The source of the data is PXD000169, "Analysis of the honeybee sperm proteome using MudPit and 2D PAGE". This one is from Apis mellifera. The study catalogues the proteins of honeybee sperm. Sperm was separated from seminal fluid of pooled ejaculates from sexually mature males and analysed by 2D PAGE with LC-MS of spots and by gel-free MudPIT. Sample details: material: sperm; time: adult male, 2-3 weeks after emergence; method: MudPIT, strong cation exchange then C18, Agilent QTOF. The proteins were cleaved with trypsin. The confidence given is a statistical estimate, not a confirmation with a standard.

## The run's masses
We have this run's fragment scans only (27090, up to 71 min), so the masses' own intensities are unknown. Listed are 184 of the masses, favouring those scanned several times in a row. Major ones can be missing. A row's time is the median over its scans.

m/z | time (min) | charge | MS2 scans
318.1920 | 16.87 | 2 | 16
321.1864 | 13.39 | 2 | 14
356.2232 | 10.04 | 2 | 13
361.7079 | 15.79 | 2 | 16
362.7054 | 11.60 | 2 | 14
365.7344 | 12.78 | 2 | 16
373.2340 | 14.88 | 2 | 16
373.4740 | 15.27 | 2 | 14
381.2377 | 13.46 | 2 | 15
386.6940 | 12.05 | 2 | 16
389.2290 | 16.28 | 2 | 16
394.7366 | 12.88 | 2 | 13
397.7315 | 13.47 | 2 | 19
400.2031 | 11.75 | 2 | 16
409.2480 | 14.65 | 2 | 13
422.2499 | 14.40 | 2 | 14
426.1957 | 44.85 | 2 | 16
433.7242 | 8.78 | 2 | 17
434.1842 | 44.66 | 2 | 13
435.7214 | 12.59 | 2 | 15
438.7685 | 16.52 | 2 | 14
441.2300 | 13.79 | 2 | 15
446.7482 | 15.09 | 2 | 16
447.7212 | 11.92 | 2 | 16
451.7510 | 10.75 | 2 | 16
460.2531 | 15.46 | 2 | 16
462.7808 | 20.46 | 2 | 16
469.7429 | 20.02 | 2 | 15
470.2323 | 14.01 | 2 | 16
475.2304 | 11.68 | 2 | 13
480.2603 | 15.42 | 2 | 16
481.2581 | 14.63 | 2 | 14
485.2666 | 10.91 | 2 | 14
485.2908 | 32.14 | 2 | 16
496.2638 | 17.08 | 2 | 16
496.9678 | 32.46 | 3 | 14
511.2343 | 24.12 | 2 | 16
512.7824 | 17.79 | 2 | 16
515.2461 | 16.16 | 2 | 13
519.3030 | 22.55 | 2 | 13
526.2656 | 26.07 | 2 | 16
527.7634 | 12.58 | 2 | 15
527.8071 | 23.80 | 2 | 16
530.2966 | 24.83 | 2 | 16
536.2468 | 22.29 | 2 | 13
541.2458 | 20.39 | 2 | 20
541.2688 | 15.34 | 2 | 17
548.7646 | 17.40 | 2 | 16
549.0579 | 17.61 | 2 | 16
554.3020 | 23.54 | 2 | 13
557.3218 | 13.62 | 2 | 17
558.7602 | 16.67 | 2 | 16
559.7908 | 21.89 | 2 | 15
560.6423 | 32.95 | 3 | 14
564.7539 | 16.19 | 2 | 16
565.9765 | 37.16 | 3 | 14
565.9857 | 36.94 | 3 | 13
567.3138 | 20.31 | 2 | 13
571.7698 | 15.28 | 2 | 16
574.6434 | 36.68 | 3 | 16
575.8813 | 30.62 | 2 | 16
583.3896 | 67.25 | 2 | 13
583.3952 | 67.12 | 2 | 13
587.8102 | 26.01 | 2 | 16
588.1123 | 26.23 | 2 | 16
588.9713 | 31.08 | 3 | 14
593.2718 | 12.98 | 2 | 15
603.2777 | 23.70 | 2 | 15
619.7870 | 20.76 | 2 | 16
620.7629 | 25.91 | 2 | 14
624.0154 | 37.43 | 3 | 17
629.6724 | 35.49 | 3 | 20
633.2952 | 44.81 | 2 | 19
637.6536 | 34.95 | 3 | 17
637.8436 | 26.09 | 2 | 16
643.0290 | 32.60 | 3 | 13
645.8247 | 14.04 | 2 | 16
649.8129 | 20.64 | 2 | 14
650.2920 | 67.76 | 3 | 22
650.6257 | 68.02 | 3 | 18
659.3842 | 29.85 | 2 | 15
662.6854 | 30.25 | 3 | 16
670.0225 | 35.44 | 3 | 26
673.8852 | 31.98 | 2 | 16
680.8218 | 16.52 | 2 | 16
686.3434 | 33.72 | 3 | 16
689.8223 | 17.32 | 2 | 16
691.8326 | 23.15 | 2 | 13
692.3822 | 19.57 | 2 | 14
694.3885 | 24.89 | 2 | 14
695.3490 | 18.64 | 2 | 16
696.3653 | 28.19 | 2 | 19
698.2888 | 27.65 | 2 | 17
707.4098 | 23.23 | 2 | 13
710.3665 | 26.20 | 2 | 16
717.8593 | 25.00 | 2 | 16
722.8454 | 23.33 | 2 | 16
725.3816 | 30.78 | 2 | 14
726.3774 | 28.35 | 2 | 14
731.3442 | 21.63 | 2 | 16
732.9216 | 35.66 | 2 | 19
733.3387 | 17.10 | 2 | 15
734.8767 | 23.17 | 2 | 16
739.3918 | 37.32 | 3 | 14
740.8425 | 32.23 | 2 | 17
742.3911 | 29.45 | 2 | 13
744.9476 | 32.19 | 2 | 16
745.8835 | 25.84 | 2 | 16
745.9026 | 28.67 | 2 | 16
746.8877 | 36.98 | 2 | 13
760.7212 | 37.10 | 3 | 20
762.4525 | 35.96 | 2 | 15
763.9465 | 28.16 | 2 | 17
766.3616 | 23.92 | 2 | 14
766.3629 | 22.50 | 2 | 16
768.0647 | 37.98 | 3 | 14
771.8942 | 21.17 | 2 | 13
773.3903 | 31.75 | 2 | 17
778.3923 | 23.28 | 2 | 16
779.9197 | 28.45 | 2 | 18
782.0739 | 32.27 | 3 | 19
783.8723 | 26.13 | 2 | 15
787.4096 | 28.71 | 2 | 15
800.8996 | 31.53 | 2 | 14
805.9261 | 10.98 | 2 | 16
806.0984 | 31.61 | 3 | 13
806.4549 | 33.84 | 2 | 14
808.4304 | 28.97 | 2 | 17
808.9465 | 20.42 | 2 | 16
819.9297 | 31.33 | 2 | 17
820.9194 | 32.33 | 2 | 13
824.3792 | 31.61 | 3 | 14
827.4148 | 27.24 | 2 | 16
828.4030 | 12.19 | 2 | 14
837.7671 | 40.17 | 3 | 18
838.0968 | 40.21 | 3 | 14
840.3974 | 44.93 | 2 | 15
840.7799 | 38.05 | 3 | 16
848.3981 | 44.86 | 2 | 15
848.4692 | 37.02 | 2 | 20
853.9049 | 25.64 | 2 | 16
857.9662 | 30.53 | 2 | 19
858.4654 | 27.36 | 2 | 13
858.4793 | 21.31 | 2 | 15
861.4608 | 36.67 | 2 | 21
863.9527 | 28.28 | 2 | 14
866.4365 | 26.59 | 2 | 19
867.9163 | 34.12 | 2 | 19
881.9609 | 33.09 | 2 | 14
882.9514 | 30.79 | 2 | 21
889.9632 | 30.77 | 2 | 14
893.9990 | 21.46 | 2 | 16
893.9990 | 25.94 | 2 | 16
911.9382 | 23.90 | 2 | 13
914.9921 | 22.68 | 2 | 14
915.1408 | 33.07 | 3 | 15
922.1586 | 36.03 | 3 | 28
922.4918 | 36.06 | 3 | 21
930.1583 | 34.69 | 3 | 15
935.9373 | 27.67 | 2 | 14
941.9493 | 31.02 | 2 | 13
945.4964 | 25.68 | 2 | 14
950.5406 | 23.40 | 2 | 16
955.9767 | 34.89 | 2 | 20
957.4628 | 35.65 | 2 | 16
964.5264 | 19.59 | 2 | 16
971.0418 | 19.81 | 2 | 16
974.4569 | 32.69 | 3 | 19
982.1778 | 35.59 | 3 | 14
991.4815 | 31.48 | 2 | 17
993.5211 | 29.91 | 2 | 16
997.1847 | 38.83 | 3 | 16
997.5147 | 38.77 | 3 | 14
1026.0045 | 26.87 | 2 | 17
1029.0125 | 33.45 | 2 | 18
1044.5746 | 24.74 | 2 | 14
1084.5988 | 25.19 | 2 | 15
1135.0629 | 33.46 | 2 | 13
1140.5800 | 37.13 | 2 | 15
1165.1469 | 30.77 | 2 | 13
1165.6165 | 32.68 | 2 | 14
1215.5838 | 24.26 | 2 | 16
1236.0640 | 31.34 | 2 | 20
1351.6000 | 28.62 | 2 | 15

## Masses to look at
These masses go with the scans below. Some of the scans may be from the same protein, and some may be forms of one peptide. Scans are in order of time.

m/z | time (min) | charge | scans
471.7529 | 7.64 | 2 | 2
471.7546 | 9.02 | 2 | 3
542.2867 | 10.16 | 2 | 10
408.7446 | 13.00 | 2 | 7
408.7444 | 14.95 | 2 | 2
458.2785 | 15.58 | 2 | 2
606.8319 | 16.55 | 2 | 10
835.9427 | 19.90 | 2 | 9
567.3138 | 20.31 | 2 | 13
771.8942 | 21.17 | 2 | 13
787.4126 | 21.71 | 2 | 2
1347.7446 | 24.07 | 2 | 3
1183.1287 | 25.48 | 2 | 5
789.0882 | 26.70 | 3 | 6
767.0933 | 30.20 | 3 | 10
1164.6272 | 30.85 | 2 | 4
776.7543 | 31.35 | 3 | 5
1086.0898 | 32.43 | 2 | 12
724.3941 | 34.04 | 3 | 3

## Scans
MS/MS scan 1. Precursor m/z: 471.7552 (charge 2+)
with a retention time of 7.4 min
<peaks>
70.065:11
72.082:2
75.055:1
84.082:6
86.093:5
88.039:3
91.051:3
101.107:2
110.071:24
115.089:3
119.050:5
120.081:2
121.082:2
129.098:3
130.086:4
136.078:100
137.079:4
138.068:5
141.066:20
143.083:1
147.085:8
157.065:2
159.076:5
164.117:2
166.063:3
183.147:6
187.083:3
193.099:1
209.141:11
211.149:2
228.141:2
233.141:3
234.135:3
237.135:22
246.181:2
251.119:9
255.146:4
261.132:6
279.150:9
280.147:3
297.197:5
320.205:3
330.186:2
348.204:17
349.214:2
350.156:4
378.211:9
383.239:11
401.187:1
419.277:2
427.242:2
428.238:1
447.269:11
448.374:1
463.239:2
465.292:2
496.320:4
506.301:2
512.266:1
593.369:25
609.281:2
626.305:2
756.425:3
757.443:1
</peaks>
Rank 1: ADYPIHVK
Match confidence: 99%
Runners-up: none close
Ions assigned:
246.181,y(2)
383.239,y(3)
496.320,y(4)
593.369,y(5)
297.197,y(5)^2
756.425,y(6)
129.098,y(1)-H2O
130.086,y(1)-NH3
427.242,y(7)-H2O^2
159.076,a(2)
463.239,prec-NH3^2
209.141,int. HV-CO
237.135,int. HV
348.204,int. PIH
447.269,int. PIHV
70.065,P immonium
72.082,V immonium
84.082,K-NH3 immonium
88.039,D immonium
101.107,K immonium
110.071,H immonium
136.078,Y immonium
349.214,int. PIH iso1

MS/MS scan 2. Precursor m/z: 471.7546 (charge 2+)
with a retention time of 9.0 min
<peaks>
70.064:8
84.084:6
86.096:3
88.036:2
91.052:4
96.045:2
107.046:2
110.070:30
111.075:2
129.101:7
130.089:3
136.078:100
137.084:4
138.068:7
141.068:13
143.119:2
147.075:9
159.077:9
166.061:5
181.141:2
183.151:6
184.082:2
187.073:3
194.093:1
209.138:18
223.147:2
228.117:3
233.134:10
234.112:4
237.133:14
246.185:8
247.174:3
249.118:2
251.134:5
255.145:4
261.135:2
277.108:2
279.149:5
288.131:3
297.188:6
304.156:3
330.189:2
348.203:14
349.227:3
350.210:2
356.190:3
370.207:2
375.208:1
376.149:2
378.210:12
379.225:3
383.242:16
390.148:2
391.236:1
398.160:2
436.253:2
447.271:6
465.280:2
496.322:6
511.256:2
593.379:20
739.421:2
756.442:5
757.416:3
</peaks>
Same precursor as scan 1, but 2 min later. Shared peaks include scan 1's y(2), y(3), y(4), y(5) and y(6).
Rank 1: ADYPIHVK
Match confidence: 99%
Runners-up: none close
Ions assigned:
246.185,y(2)
383.242,y(3)
496.322,y(4)
593.379,y(5)
297.188,y(5)^2
756.442,y(6)
436.253,y(7)^2
187.073,b(2)
129.101,y(1)-H2O
130.089,y(1)-NH3
739.421,y(6)-NH3
370.207,y(6)-NH3^2
159.077,a(2)
209.138,int. HV-CO
237.133,int. HV
348.203,int. PIH
376.149,int. DYP
447.271,int. PIHV
70.064,P immonium
84.084,K-NH3 immonium
86.096,L/I immonium
110.070,H immonium
136.078,Y immonium
111.075,H immonium iso1
137.084,Y immonium iso1

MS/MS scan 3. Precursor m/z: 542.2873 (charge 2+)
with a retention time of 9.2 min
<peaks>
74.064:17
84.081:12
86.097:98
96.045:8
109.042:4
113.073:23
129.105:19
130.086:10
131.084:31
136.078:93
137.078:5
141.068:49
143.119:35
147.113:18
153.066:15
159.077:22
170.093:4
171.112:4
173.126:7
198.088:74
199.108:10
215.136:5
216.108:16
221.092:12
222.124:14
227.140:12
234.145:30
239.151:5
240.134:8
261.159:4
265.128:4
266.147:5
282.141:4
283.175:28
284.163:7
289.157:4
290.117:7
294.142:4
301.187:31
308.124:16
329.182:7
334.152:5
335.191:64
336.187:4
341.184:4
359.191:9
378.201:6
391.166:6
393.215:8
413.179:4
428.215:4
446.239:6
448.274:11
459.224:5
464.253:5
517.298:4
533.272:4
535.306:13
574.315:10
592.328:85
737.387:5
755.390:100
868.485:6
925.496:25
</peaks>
Rank 1: GTGLYGSITSK
Match confidence: 99%
Runners-up: none close
Ions assigned:
147.113,y(1)
234.145,y(2)
335.191,y(3)
448.274,y(4)
535.306,y(5)
592.328,y(6)
755.390,y(7)
378.201,y(7)^2
868.485,y(8)
925.496,y(9)
159.077,b(2)
329.182,b(4)
129.105,y(1)-H2O
130.086,y(1)-NH3
517.298,y(5)-H2O
574.315,y(6)-H2O
737.387,y(7)-H2O
141.068,b(2)-H2O
198.088,b(3)-H2O
131.084,a(2)
301.187,a(4)
143.119,int. GL-CO
171.112,int. GL
215.136,int. IT
221.092,int. YG
290.117,int. YGS-H2O
308.124,int. YGS
359.191,int. GSIT
84.081,K-NH3 immonium
86.097,L/I immonium
136.078,Y immonium

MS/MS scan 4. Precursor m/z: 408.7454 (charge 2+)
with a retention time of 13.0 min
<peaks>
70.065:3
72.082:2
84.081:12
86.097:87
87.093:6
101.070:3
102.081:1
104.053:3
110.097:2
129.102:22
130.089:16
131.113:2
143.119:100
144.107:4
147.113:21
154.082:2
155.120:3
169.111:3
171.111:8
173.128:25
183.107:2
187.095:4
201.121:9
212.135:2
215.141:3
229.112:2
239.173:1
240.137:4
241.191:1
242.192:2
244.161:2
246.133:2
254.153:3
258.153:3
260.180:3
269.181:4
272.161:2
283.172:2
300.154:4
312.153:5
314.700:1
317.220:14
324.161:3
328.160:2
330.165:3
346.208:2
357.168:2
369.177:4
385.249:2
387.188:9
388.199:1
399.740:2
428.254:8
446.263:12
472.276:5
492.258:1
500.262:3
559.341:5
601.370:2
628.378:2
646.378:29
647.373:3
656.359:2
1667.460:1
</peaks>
Rank 1: GLSLEGIK
Match confidence: 99%
Runners-up: none close
Ions assigned:
147.113,y(1)
317.220,y(3)
446.263,y(4)
559.341,y(5)
646.378,y(6)
171.111,b(2)
258.153,b(3)
500.262,b(5)
129.102,y(1)-H2O
130.089,y(1)-NH3
242.192,y(2)-H2O
428.254,y(4)-H2O
628.378,y(6)-H2O
240.137,b(3)-H2O
143.119,a(2)
472.276,a(5)
399.740,prec-H2O^2
173.128,int. LS-CO
201.121,int. LS
300.154,int. LEG
312.153,int. SLE-H2O
330.165,int. SLE
387.188,int. SLEG
84.081,K-NH3 immonium
86.097,L/I immonium
388.199,int. SLEG iso1
647.373,y(6) iso1

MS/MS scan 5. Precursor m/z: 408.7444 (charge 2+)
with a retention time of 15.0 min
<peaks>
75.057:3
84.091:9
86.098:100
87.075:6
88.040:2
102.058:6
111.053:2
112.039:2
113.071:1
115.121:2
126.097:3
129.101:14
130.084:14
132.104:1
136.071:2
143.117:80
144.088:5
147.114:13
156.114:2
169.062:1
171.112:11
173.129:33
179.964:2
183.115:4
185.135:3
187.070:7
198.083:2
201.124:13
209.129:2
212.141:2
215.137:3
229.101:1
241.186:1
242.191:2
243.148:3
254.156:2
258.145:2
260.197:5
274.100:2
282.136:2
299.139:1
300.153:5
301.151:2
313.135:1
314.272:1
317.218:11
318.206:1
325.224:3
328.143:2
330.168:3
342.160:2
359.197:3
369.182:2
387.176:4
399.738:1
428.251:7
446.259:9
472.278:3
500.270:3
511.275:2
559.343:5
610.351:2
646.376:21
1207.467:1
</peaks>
Same precursor as scan 4, but 2 min later. The peaks in common include scan 4's b(2), b(5), y(1), y(3), y(4), y(5) and y(6).
Rank 1: GLSLEGIK
Match confidence: 99%
Runners-up: none close
Ions assigned:
147.114,y(1)
260.197,y(2)
317.218,y(3)
446.259,y(4)
559.343,y(5)
646.376,y(6)
171.112,b(2)
258.145,b(3)
500.270,b(5)
129.101,y(1)-H2O
130.084,y(1)-NH3
242.191,y(2)-H2O
428.251,y(4)-H2O
143.117,a(2)
472.278,a(5)
399.738,prec-H2O^2
169.062,int. EG-H2O
173.129,int. LS-CO
183.115,int. LS-H2O
187.070,int. EG
201.124,int. LS
300.153,int. LEG
330.168,int. SLE
86.098,L/I immonium
102.058,E immonium
301.151,int. LEG iso1

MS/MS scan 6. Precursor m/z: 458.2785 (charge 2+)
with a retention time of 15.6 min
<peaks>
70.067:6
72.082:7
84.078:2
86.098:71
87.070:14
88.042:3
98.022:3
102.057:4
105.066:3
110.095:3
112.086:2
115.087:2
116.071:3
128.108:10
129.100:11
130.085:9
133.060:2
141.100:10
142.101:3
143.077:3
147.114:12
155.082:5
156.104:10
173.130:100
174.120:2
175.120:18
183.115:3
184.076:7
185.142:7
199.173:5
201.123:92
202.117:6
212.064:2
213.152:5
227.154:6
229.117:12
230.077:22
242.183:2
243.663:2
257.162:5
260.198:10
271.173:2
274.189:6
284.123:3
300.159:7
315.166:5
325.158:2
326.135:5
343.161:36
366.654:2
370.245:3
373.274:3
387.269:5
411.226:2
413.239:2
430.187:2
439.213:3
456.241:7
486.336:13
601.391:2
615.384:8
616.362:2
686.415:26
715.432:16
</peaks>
Rank 1: SINDIIIK
Match confidence: 99%
Runners-up: none close
Ions assigned:
147.114,y(1)
260.198,y(2)
373.274,y(3)
601.391,y(5)
715.432,y(6)
201.123,b(2)
315.166,b(3)
430.187,b(4)
129.100,y(1)-H2O
130.085,y(1)-NH3
242.183,y(2)-H2O
183.115,b(2)-H2O
173.130,a(2)
229.117,int. DI
230.077,int. ND
343.161,int. IND
456.241,int. INDI
84.078,K-NH3 immonium
86.098,L/I immonium
88.042,D immonium

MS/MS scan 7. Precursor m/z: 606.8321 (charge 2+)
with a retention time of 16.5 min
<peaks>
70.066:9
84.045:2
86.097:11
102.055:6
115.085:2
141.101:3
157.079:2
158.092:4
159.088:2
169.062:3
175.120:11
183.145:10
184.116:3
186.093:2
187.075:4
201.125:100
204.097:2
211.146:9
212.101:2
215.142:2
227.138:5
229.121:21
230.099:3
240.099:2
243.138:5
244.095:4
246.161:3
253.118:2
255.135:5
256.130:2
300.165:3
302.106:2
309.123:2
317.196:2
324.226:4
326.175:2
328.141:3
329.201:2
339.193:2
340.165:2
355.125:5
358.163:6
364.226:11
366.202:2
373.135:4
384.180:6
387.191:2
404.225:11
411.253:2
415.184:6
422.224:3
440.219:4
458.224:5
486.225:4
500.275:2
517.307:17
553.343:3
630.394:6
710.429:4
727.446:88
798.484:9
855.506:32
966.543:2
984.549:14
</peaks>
Rank 1: DLEGAPLLSAAR
Match confidence: 99%
Runners-up: none close
Ions assigned:
175.120,y(1)
246.161,y(2)
317.196,y(3)
404.225,y(4)
517.307,y(5)
630.394,y(6)
727.446,y(7)
364.226,y(7)^2
798.484,y(8)
855.506,y(9)
984.549,y(10)
229.121,b(2)
358.163,b(3)
415.184,b(4)
486.225,b(5)
158.092,y(1)-NH3
300.165,y(3)-NH3
387.191,y(4)-NH3
500.275,y(5)-NH3
710.429,y(7)-NH3
966.543,y(10)-H2O
201.125,a(2)
458.224,a(5)
169.062,int. EG-H2O
187.075,int. EG
211.146,int. PL
215.142,int. LE-CO
243.138,int. LE
324.226,int. PLL
553.343,int. PLLSAA
70.066,P immonium
84.045,E-H2O immonium
86.097,L/I immonium
102.055,E immonium

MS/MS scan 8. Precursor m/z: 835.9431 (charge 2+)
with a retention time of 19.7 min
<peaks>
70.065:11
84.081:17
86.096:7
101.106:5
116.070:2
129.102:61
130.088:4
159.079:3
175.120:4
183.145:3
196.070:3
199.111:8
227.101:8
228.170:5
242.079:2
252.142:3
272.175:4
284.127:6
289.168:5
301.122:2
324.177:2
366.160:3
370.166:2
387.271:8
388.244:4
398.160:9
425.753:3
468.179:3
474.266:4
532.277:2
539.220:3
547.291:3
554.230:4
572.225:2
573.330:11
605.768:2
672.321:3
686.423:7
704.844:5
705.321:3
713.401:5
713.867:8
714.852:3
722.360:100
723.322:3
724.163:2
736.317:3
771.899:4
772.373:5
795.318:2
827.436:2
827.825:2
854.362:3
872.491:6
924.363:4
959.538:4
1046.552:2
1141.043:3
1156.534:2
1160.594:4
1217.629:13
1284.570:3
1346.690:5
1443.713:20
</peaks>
Rank 1: KVPEGNSSWLGEVIR
Match confidence: 99%
Runners-up: none close
Ions assigned:
175.120,y(1)
387.271,y(3)
573.330,y(5)
686.423,y(6)
872.491,y(7)
959.538,y(8)
1046.552,y(9)
1160.594,y(10)
1217.629,y(11)
1346.690,y(12)
1443.713,y(13)
722.360,y(13)^2
771.899,y(14)^2
228.170,b(2)
713.867,y(13)-NH3^2
101.106,a(1)
827.436,prec-NH3^2
199.111,int. PE-CO
227.101,int. PE
284.127,int. PEG
398.160,int. PEGN
572.225,int. PEGNSS
70.065,P immonium
84.081,K-NH3 immonium
86.096,L/I immonium

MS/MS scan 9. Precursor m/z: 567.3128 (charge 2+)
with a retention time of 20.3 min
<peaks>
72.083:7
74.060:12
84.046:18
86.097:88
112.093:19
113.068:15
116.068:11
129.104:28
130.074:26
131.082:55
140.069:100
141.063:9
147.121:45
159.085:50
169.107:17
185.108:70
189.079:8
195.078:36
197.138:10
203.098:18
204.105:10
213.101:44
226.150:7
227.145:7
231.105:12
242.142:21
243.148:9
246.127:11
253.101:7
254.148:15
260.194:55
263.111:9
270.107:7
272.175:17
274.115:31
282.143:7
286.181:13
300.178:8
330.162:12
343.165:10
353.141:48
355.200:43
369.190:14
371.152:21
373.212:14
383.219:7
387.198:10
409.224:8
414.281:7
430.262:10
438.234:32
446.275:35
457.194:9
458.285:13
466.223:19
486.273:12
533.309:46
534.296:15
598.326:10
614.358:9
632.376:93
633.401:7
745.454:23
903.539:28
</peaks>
Rank 1: ETGTIVSWLK
Match confidence: 99%
Runners-up: none close
Ions assigned:
260.194,y(2)
446.275,y(3)
533.309,y(4)
632.376,y(5)
745.454,y(6)
903.539,y(8)
231.105,b(2)
129.104,y(1)-H2O
614.358,y(5)-H2O
270.107,b(3)-H2O
371.152,b(4)-H2O
203.098,a(2)
369.190,int. SWL-H2O
373.212,int. TGTI
387.198,int. SWL
486.273,int. IVSW
72.083,V immonium
74.060,T immonium
84.046,E-H2O immonium
86.097,L/I immonium

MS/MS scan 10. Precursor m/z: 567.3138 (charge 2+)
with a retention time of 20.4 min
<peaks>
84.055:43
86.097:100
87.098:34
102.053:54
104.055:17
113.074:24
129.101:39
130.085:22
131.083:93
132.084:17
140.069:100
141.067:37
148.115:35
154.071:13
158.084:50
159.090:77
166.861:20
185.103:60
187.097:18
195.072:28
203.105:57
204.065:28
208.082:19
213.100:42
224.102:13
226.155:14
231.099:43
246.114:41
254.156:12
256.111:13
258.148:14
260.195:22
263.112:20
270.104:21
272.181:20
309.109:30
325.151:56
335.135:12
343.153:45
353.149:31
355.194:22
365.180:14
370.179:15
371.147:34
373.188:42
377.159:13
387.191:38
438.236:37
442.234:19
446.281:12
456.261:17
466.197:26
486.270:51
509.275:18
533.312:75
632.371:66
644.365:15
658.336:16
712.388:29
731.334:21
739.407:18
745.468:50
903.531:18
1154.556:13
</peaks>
The same precursor as scan 9 and at about the same time. The peaks in common include scan 9's b(2), y(2), y(3), y(4), y(5), y(6) and y(8).
Rank 1: ETGTIVSWLK
Match confidence: 99%
Runners-up: none close
Ions assigned:
260.195,y(2)
446.281,y(3)
533.312,y(4)
632.371,y(5)
745.468,y(6)
903.531,y(8)
231.099,b(2)
129.101,y(1)-H2O
130.085,y(1)-NH3
270.104,b(3)-H2O
371.147,b(4)-H2O
102.053,a(1)
203.105,a(2)
373.188,int. VSW
486.270,int. IVSW
86.097,L/I immonium
159.090,W immonium

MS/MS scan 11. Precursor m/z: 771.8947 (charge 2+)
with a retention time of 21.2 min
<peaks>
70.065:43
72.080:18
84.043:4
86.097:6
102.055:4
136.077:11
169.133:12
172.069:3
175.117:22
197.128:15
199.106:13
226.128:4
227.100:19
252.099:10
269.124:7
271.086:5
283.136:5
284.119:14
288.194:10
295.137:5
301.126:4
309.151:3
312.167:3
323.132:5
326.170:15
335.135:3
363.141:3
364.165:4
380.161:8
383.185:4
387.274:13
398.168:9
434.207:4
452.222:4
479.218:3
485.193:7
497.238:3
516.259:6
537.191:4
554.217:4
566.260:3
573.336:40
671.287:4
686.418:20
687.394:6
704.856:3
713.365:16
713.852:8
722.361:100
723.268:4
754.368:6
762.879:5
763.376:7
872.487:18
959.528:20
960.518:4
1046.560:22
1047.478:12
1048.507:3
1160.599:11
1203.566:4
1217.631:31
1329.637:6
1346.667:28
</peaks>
Against scan 8, the neutral mass is about 128.10 Da lighter. Recurring here: that scan's y(6), y(7), y(8), y(9), y(10), y(11), y(12) and y(13)^2.
Rank 1: VPEGNSSWLGEVIR
Match confidence: 99%
Runners-up: none close
Ions assigned:
175.117,y(1)
288.194,y(2)
387.274,y(3)
573.336,y(5)
686.418,y(6)
872.487,y(7)
959.528,y(8)
1046.560,y(9)
1160.599,y(10)
1217.631,y(11)
1346.667,y(12)
722.361,y(13)^2
197.128,b(2)
326.170,b(3)
383.185,b(4)
497.238,b(5)
671.287,b(7)
1329.637,y(12)-NH3
713.365,y(13)-H2O^2
713.852,y(13)-NH3^2
479.218,b(5)-H2O
566.260,b(6)-H2O
169.133,a(2)
762.879,prec-H2O^2
763.376,prec-NH3^2
172.069,int. GN
199.106,int. PE-CO
227.100,int. PE
284.119,int. PEG
398.168,int. PEGN
485.193,int. PEGNS
70.065,P immonium
72.080,V immonium
84.043,E-H2O immonium
86.097,L/I immonium
102.055,E immonium
960.518,y(8) iso1

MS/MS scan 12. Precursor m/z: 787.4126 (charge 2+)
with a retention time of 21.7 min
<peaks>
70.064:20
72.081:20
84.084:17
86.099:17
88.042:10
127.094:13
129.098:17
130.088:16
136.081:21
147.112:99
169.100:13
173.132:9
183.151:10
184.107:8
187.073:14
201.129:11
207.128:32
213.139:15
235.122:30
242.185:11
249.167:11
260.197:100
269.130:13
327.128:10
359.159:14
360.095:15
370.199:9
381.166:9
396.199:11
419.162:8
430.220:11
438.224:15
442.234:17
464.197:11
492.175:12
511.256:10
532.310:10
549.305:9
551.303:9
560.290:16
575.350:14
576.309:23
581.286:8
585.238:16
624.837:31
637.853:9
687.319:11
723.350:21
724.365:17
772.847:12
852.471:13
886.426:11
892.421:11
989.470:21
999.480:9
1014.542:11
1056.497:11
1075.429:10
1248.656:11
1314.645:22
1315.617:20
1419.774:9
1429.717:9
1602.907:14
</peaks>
Rank 1: [Gln->pyro-Glu]-QTIPHYYLTVDIK
Match confidence: 90%
Runners-up: none close
Ions assigned:
147.112,y(1)
260.197,y(2)
575.350,y(5)
1014.542,y(8)
576.309,y(9)^2
1248.656,y(10)
624.837,y(10)^2
560.290,b(5)
723.350,b(6)
886.426,b(7)
999.480,b(8)
1314.645,b(11)
130.088,y(1)-NH3
242.185,y(2)-H2O
207.128,int. PH-CO
235.122,int. PH
464.197,int. HYY
70.064,P immonium
72.081,V immonium
84.084,K-NH3 immonium
86.099,L/I immonium
88.042,D immonium
724.365,b(6) iso1

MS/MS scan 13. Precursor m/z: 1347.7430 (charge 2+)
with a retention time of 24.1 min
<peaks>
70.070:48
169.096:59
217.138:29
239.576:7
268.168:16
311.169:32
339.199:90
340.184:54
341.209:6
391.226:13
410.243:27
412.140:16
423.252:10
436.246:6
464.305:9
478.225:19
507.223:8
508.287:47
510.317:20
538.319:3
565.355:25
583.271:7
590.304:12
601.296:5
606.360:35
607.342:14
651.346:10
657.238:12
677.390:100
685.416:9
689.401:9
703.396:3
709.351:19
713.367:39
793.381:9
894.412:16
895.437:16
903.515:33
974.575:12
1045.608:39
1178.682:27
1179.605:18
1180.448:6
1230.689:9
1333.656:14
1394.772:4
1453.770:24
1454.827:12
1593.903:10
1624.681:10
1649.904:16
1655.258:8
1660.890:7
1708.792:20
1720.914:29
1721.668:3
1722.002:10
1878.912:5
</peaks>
Rank 1: PAVAPAVAPTVAPVPSAEGVDIPVSNIR
Match confidence: 90%
Runners-up: none close
Ions assigned:
685.416,y(6)
1453.770,y(14)
1649.904,y(16)
1720.914,y(17)
1178.682,y(24)^2
169.096,b(2)
268.168,b(3)
339.199,b(4)
436.246,b(5)
606.360,b(7)
677.390,b(8)
974.575,b(11)
1045.608,b(12)

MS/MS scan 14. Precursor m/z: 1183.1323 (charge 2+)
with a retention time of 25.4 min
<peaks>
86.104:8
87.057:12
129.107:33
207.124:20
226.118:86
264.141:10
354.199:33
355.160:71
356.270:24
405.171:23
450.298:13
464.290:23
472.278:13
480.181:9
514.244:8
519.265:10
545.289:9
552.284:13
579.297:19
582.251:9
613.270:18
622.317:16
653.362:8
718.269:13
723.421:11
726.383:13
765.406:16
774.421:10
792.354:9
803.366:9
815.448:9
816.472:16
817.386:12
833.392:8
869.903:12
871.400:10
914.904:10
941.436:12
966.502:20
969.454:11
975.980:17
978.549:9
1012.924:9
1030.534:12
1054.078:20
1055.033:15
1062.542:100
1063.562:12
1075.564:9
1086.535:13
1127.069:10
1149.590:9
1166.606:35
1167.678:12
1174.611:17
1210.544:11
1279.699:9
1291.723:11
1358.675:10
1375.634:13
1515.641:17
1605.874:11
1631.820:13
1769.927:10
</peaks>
Rank 1: LKPQEFQGGTITVSNLGMFGIK
Match confidence: 90%
Runners-up: none close
Ions assigned:
464.290,y(4)
765.406,y(7)
966.502,y(9)
1166.606,y(11)
1279.699,y(12)
1769.927,y(17)
1062.542,y(20)^2
1086.535,b(10)
1149.590,y(11)-NH3
1605.874,y(16)-NH3
941.436,y(18)-NH3^2
579.297,b(5)-NH3
726.383,b(6)-NH3
1174.611,prec-NH3^2
355.160,int. PQE
405.171,int. QEF
87.057,N immonium

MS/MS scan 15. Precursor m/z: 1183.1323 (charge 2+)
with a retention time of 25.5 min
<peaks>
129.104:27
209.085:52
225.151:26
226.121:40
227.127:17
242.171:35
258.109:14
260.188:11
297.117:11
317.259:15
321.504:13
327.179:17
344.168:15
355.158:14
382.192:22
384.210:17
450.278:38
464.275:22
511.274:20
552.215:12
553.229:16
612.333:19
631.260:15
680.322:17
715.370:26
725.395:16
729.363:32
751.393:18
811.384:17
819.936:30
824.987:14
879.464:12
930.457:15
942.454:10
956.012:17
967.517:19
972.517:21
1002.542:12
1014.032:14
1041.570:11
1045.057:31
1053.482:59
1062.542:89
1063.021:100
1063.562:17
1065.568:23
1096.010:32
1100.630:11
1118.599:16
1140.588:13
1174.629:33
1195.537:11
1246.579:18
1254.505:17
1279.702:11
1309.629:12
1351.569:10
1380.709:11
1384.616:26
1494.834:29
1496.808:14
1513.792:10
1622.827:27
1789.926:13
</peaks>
Rank 1: LKPQEFQGGTITVSNLGMFGIK
Match confidence: 90%
Runners-up: none close
Ions assigned:
260.188,y(2)
464.275,y(4)
879.464,y(8)
1065.568,y(10)
1279.702,y(12)
1380.709,y(13)
1494.834,y(15)
1622.827,y(16)
1014.032,y(19)^2
1062.542,y(20)^2
129.104,y(1)-H2O
225.151,b(2)-NH3
450.278,b(4)-NH3
725.395,b(6)-H2O
967.517,b(9)-H2O
942.454,b(18)-H2O^2
1045.057,b(20)-NH3^2
1174.629,prec-NH3^2
355.158,int. PQE

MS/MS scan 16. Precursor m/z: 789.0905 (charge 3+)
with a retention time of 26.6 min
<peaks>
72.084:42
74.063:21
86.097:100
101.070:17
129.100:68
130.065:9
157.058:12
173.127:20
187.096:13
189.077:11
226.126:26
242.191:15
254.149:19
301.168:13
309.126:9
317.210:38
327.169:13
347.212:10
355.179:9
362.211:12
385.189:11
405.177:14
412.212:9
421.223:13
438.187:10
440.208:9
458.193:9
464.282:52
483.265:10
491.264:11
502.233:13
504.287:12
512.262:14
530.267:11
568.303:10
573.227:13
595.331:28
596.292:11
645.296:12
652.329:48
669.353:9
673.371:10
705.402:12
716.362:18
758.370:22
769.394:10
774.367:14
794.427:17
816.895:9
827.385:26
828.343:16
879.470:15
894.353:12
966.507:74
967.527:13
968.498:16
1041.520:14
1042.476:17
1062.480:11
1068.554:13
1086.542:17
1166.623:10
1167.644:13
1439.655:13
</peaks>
Same neutral mass as scan 14, at another charge. Shared peaks include that scan's b(10), y(4), y(9) and y(11).
Rank 1: LKPQEFQGGTITVSNLGMFGIK
Match confidence: 90%
Runners-up: none close
Ions assigned:
317.210,y(3)
464.282,y(4)
595.331,y(5)
652.329,y(6)
879.470,y(8)
966.507,y(9)
1166.623,y(11)
242.191,b(2)
1086.542,b(10)
129.100,y(1)-H2O
967.527,b(9)-H2O
968.498,b(9)-NH3
1068.554,b(10)-H2O
405.177,int. QEF
502.233,int. PQEF
72.084,V immonium
86.097,L/I immonium
101.070,Q immonium
1167.644,y(11) iso1

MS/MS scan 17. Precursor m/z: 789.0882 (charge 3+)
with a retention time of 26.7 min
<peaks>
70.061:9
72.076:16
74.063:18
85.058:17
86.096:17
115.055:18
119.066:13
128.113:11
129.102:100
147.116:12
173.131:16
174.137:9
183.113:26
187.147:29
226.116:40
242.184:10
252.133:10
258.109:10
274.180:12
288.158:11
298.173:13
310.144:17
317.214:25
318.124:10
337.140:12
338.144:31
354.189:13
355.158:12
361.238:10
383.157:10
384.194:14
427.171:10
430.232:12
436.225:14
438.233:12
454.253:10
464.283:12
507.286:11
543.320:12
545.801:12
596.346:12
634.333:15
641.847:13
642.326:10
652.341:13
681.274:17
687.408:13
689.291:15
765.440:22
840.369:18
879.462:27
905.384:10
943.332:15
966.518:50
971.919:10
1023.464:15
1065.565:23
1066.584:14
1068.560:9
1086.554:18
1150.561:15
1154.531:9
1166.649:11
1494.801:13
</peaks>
Same precursor as scan 16 and at about the same time. The peaks in common include that scan's b(2), b(10), y(3), y(4), y(6), y(8), y(9) and y(11).
Rank 1: LKPQEFQGGTITVSNLGMFGIK
Match confidence: 99%
Runners-up: none close
Ions assigned:
147.116,y(1)
317.214,y(3)
464.283,y(4)
298.173,y(5)^2
652.341,y(6)
765.440,y(7)
879.462,y(8)
966.518,y(9)
1065.565,y(10)
1166.649,y(11)
1494.801,y(15)
242.184,b(2)
596.346,b(5)
436.225,b(7)^2
1086.554,b(10)
129.102,y(1)-H2O
1068.560,b(10)-H2O
641.847,b(12)-H2O^2
642.326,b(12)-NH3^2
288.158,int. TVS
355.158,int. PQE
86.096,L/I immonium
1066.584,y(10) iso1

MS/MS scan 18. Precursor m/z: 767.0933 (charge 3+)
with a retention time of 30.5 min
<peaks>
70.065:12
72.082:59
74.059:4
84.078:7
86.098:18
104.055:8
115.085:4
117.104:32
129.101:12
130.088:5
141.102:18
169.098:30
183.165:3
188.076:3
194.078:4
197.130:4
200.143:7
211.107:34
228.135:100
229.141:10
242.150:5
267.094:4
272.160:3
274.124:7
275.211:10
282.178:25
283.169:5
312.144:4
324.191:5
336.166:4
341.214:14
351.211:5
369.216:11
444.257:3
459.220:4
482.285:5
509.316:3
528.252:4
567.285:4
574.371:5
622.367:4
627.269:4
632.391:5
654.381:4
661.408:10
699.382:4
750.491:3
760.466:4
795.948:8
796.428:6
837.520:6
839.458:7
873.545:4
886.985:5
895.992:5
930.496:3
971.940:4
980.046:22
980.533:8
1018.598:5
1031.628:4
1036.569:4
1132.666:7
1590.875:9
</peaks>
Rank 1: VQLPALSPTMETGTIVSWLKK
Match confidence: 99%
Runners-up: none close
Ions assigned:
74.059,y(1)^2
275.211,y(2)
574.371,y(4)
661.408,y(5)
760.466,y(6)
873.545,y(7)
1031.628,y(9)
1132.666,y(10)
1590.875,y(14)
795.948,y(14)^2
839.458,y(15)^2
895.992,y(16)^2
980.046,y(18)^2
1036.569,y(19)^2
228.135,b(2)
341.214,b(3)
509.316,b(5)
129.101,y(1)-H2O
130.088,y(1)-NH3
622.367,y(11)-H2O^2
886.985,y(16)-H2O^2
211.107,b(2)-NH3
324.191,b(3)-NH3
200.143,a(2)
141.102,int. PA-CO
169.098,int. PA
242.150,int. QL
272.160,int. ALS
274.124,int. SW
282.178,int. LPA
369.216,int. PALS
70.065,P immonium
72.082,V immonium
84.078,K-NH3 immonium
86.098,L/I immonium
104.055,M immonium
229.141,b(2) iso1
980.533,y(18)^2 iso1

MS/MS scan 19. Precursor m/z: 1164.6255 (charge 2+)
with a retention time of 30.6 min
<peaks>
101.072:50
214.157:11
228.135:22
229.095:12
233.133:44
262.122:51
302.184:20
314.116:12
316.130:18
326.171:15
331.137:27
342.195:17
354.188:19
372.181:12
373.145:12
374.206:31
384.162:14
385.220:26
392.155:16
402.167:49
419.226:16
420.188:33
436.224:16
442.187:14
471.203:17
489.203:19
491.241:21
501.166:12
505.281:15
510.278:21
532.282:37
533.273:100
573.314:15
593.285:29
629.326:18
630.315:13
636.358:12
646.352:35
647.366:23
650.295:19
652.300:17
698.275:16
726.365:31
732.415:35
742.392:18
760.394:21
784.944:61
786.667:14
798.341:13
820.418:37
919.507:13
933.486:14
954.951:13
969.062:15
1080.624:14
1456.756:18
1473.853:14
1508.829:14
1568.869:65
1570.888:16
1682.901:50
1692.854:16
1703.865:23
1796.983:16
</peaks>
Rank 1: NFSAIINPPQSIILAVGSTETR
Match confidence: 90%
Runners-up: none close
Ions assigned:
593.285,y(5)
650.295,y(6)
820.418,y(8)
933.486,y(9)
1568.869,y(15)
784.944,y(15)^2
1682.901,y(16)
262.122,b(2)
420.188,b(4)
533.273,b(5)
646.352,b(6)
760.394,b(7)
1508.829,b(14)
331.137,b(3)-H2O
402.167,b(4)-H2O
629.326,b(6)-NH3
742.392,b(7)-H2O
505.281,a(5)
228.135,int. IN
419.226,int. FSAI
101.072,Q immonium
647.366,b(6) iso1

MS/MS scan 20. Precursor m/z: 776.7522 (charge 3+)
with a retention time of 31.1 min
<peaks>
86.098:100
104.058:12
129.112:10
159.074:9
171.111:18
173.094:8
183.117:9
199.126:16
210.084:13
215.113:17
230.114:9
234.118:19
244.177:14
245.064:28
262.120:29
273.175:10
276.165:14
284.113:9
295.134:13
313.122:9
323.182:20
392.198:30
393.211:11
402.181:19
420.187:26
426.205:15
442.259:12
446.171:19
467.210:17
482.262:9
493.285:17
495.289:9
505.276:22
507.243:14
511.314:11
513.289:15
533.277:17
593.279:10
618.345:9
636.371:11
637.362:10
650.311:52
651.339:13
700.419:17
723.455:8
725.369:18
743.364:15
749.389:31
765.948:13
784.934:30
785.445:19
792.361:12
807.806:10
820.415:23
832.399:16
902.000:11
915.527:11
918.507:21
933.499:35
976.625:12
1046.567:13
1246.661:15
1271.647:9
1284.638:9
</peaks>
Same neutral mass as scan 19, at another charge and at about the same time. The peaks in common include scan 19's b(2), b(4), b(5), y(5), y(6), y(8), y(9) and y(15)^2.
Rank 1: NFSAIINPPQSIILAVGSTETR
Match confidence: 99%
Runners-up: none close
Ions assigned:
276.165,y(2)
593.279,y(5)
650.311,y(6)
749.389,y(7)
820.415,y(8)
933.499,y(9)
1046.567,y(10)
1246.661,y(12)
784.934,y(15)^2
262.120,b(2)
420.187,b(4)
533.277,b(5)
402.181,b(4)-H2O
743.364,b(7)-NH3
234.118,a(2)
392.198,a(4)
505.276,a(5)
159.074,int. SA
171.111,int. AV
442.259,int. QSII
636.371,int. PPQSII
86.098,L/I immonium
129.112,R immonium
785.445,y(15)^2 iso1

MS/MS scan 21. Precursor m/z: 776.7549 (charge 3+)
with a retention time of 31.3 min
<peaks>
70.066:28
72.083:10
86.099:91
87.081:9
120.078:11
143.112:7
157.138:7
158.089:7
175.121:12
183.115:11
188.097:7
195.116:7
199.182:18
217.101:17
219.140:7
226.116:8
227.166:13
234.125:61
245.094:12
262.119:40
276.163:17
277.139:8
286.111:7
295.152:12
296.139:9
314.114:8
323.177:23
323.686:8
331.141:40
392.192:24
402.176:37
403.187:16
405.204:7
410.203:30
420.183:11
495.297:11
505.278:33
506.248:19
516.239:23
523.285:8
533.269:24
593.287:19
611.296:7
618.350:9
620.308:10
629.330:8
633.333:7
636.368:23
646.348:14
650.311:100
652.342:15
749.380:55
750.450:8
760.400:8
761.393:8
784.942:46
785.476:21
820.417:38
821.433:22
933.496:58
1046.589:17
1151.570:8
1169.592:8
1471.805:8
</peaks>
The same neutral mass as scan 19, in a different charge state. Recurring here: that scan's b(5), b(6), b(7), y(5), y(6), y(8), y(9) and y(15)^2.
Rank 1: NFSAIINPPQSIILAVGSTETR
Match confidence: 99%
Runners-up: none close
Ions assigned:
175.121,y(1)
276.163,y(2)
405.204,y(3)
506.248,y(4)
593.287,y(5)
650.311,y(6)
749.380,y(7)
820.417,y(8)
933.496,y(9)
1046.589,y(10)
1471.805,y(14)
784.942,y(15)^2
262.119,b(2)
420.183,b(4)
533.269,b(5)
646.348,b(6)
760.400,b(7)
1169.592,b(11)
158.089,y(1)-NH3
245.094,b(2)-NH3
331.141,b(3)-H2O
402.176,b(4)-H2O
516.239,b(5)-NH3
629.330,b(6)-NH3
1151.570,b(11)-H2O
234.125,a(2)
392.192,a(4)
505.278,a(5)
618.350,a(6)
195.116,int. PP
226.116,int. PQ
410.203,int. PPQS
523.285,int. PPQSI
636.368,int. PPQSII
70.066,P immonium
72.083,V immonium
86.099,L/I immonium
120.078,F immonium
821.433,y(8) iso1

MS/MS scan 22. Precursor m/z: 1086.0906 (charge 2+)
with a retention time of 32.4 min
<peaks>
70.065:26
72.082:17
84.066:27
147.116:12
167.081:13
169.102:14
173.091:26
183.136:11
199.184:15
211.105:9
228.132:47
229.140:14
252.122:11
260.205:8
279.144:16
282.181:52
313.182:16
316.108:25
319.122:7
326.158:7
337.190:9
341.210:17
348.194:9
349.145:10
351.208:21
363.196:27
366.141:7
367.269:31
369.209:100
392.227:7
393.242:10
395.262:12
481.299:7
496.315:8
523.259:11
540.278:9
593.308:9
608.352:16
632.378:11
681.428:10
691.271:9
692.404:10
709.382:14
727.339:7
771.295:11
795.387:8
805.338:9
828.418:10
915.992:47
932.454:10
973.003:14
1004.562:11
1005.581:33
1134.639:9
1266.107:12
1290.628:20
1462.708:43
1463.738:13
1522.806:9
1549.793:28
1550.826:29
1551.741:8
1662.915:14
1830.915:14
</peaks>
Relative to scan 18, the neutral mass is about 128.09 Da lighter. Shared peaks include that scan's b(2) and b(3). Shifted by that mass, divided by the ion's charge: that scan's y(2) to 147.116 (y(1) here), y(6) to 632.378 (y(5) here), y(10) to 1004.562 (y(9) here), y(18)^2 to 915.992 (y(17)^2 here).
Rank 1: VQLPALSPTMETGTIVSWLK
Match confidence: 90%
Runners-up: none close
Ions assigned:
147.116,y(1)
260.205,y(2)
632.378,y(5)
1004.562,y(9)
1462.708,y(13)
1549.793,y(14)
1662.915,y(15)
1830.915,y(17)
915.992,y(17)^2
228.132,b(2)
341.210,b(3)
211.105,b(2)-NH3
692.404,b(7)-NH3
1522.806,b(15)-NH3
282.181,int. LPA
369.209,int. PALS
395.262,int. LPAL
70.065,P immonium
72.082,V immonium
229.140,b(2) iso1

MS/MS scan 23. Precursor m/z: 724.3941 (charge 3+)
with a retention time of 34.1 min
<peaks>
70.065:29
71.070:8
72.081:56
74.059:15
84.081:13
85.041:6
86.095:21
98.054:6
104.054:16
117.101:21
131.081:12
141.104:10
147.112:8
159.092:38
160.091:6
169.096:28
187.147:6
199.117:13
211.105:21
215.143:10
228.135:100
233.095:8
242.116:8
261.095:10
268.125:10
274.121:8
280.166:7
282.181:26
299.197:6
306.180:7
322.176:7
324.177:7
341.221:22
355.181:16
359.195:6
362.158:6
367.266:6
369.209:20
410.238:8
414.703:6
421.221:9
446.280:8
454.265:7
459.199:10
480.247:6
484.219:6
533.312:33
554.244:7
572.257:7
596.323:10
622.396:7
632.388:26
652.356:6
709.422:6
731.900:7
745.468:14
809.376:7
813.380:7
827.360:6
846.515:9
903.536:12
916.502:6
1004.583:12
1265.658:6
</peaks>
The same neutral mass as scan 22, in a different charge state, but 2 min later. Shared peaks include that scan's b(2), y(1), y(5) and y(9).
Rank 1: VQLPALSPTMETGTIVSWLK
Match confidence: 99%
Runners-up: none close
Ions assigned:
147.112,y(1)
74.059,y(1)^2
446.280,y(3)
533.312,y(4)
632.388,y(5)
745.468,y(6)
846.515,y(7)
903.536,y(8)
1004.583,y(9)
731.900,y(13)^2
228.135,b(2)
341.221,b(3)
622.396,b(6)
709.422,b(7)
211.105,b(2)-NH3
141.104,int. PA-CO
169.096,int. PA
187.147,int. TI-CO
215.143,int. TI
233.095,int. TM
261.095,int. ME
274.121,int. SW
282.181,int. LPA
410.238,int. QLPA
459.199,int. PTME
70.065,P immonium
72.081,V immonium
84.081,K-NH3 immonium
86.095,L/I immonium
104.054,M immonium
159.092,W immonium

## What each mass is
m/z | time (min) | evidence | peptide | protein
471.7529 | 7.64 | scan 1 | ADYPIHVK | Acetyltransferase component of pyruvate dehydrogenase complex (A0A7M7MQF4)
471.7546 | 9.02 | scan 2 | ADYPIHVK | Acetyltransferase component of pyruvate dehydrogenase complex (A0A7M7MQF4)
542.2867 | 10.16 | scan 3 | GTGLYGSITSK | Acetyltransferase component of pyruvate dehydrogenase complex (A0A7M7MQF4)
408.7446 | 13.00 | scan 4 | GLSLEGIK | Acetyltransferase component of pyruvate dehydrogenase complex (A0A7M7MQF4)
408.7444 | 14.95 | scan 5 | GLSLEGIK | Acetyltransferase component of pyruvate dehydrogenase complex (A0A7M7MQF4)
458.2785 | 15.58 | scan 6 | SINDIIIK | Acetyltransferase component of pyruvate dehydrogenase complex (A0A7M7MQF4)
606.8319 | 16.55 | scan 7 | DLEGAPLLSAAR | Acetyltransferase component of pyruvate dehydrogenase complex (A0A7M7MQF4)
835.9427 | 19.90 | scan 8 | KVPEGNSSWLGEVIR | Acetyltransferase component of pyruvate dehydrogenase complex (A0A7M7MQF4)
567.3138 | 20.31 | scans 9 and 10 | ETGTIVSWLK | Acetyltransferase component of pyruvate dehydrogenase complex (A0A7M7MQF4)
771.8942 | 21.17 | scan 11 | VPEGNSSWLGEVIR | Acetyltransferase component of pyruvate dehydrogenase complex (A0A7M7MQF4)
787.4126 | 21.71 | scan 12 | [Gln->pyro-Glu]-QTIPHYYLTVDIK | Acetyltransferase component of pyruvate dehydrogenase complex (A0A7M7MQF4)
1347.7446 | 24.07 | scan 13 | PAVAPAVAPTVAPVPSAEGVDIPVSNIR | Acetyltransferase component of pyruvate dehydrogenase complex (A0A7M7MQF4)
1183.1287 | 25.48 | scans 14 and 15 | LKPQEFQGGTITVSNLGMFGIK | Acetyltransferase component of pyruvate dehydrogenase complex (A0A7M7MQF4)
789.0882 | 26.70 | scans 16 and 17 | LKPQEFQGGTITVSNLGMFGIK | Acetyltransferase component of pyruvate dehydrogenase complex (A0A7M7MQF4)
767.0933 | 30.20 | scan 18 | VQLPALSPTMETGTIVSWLKK | Acetyltransferase component of pyruvate dehydrogenase complex (A0A7M7MQF4)
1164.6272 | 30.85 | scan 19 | NFSAIINPPQSIILAVGSTETR | Acetyltransferase component of pyruvate dehydrogenase complex (A0A7M7MQF4)
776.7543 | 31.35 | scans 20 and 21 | NFSAIINPPQSIILAVGSTETR | Acetyltransferase component of pyruvate dehydrogenase complex (A0A7M7MQF4)
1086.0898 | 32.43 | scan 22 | VQLPALSPTMETGTIVSWLK | Acetyltransferase component of pyruvate dehydrogenase complex (A0A7M7MQF4)
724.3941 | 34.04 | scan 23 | VQLPALSPTMETGTIVSWLK | Acetyltransferase component of pyruvate dehydrogenase complex (A0A7M7MQF4)

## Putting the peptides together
- Scans 1, 2, 3, 4, 5, 6, 7, 8, 9, 10, 11, 12, 13, 14, 15, 16, 17, 18, 19, 20, 21, 22 and 23: 14 peptides of Acetyltransferase component of pyruvate dehydrogenase complex (LOC100576646, A0A7M7MQF4). These scans cover residues 63-91, 226-284, 296-308, 331-338, 346-360 and 409-452 of its 503 residues.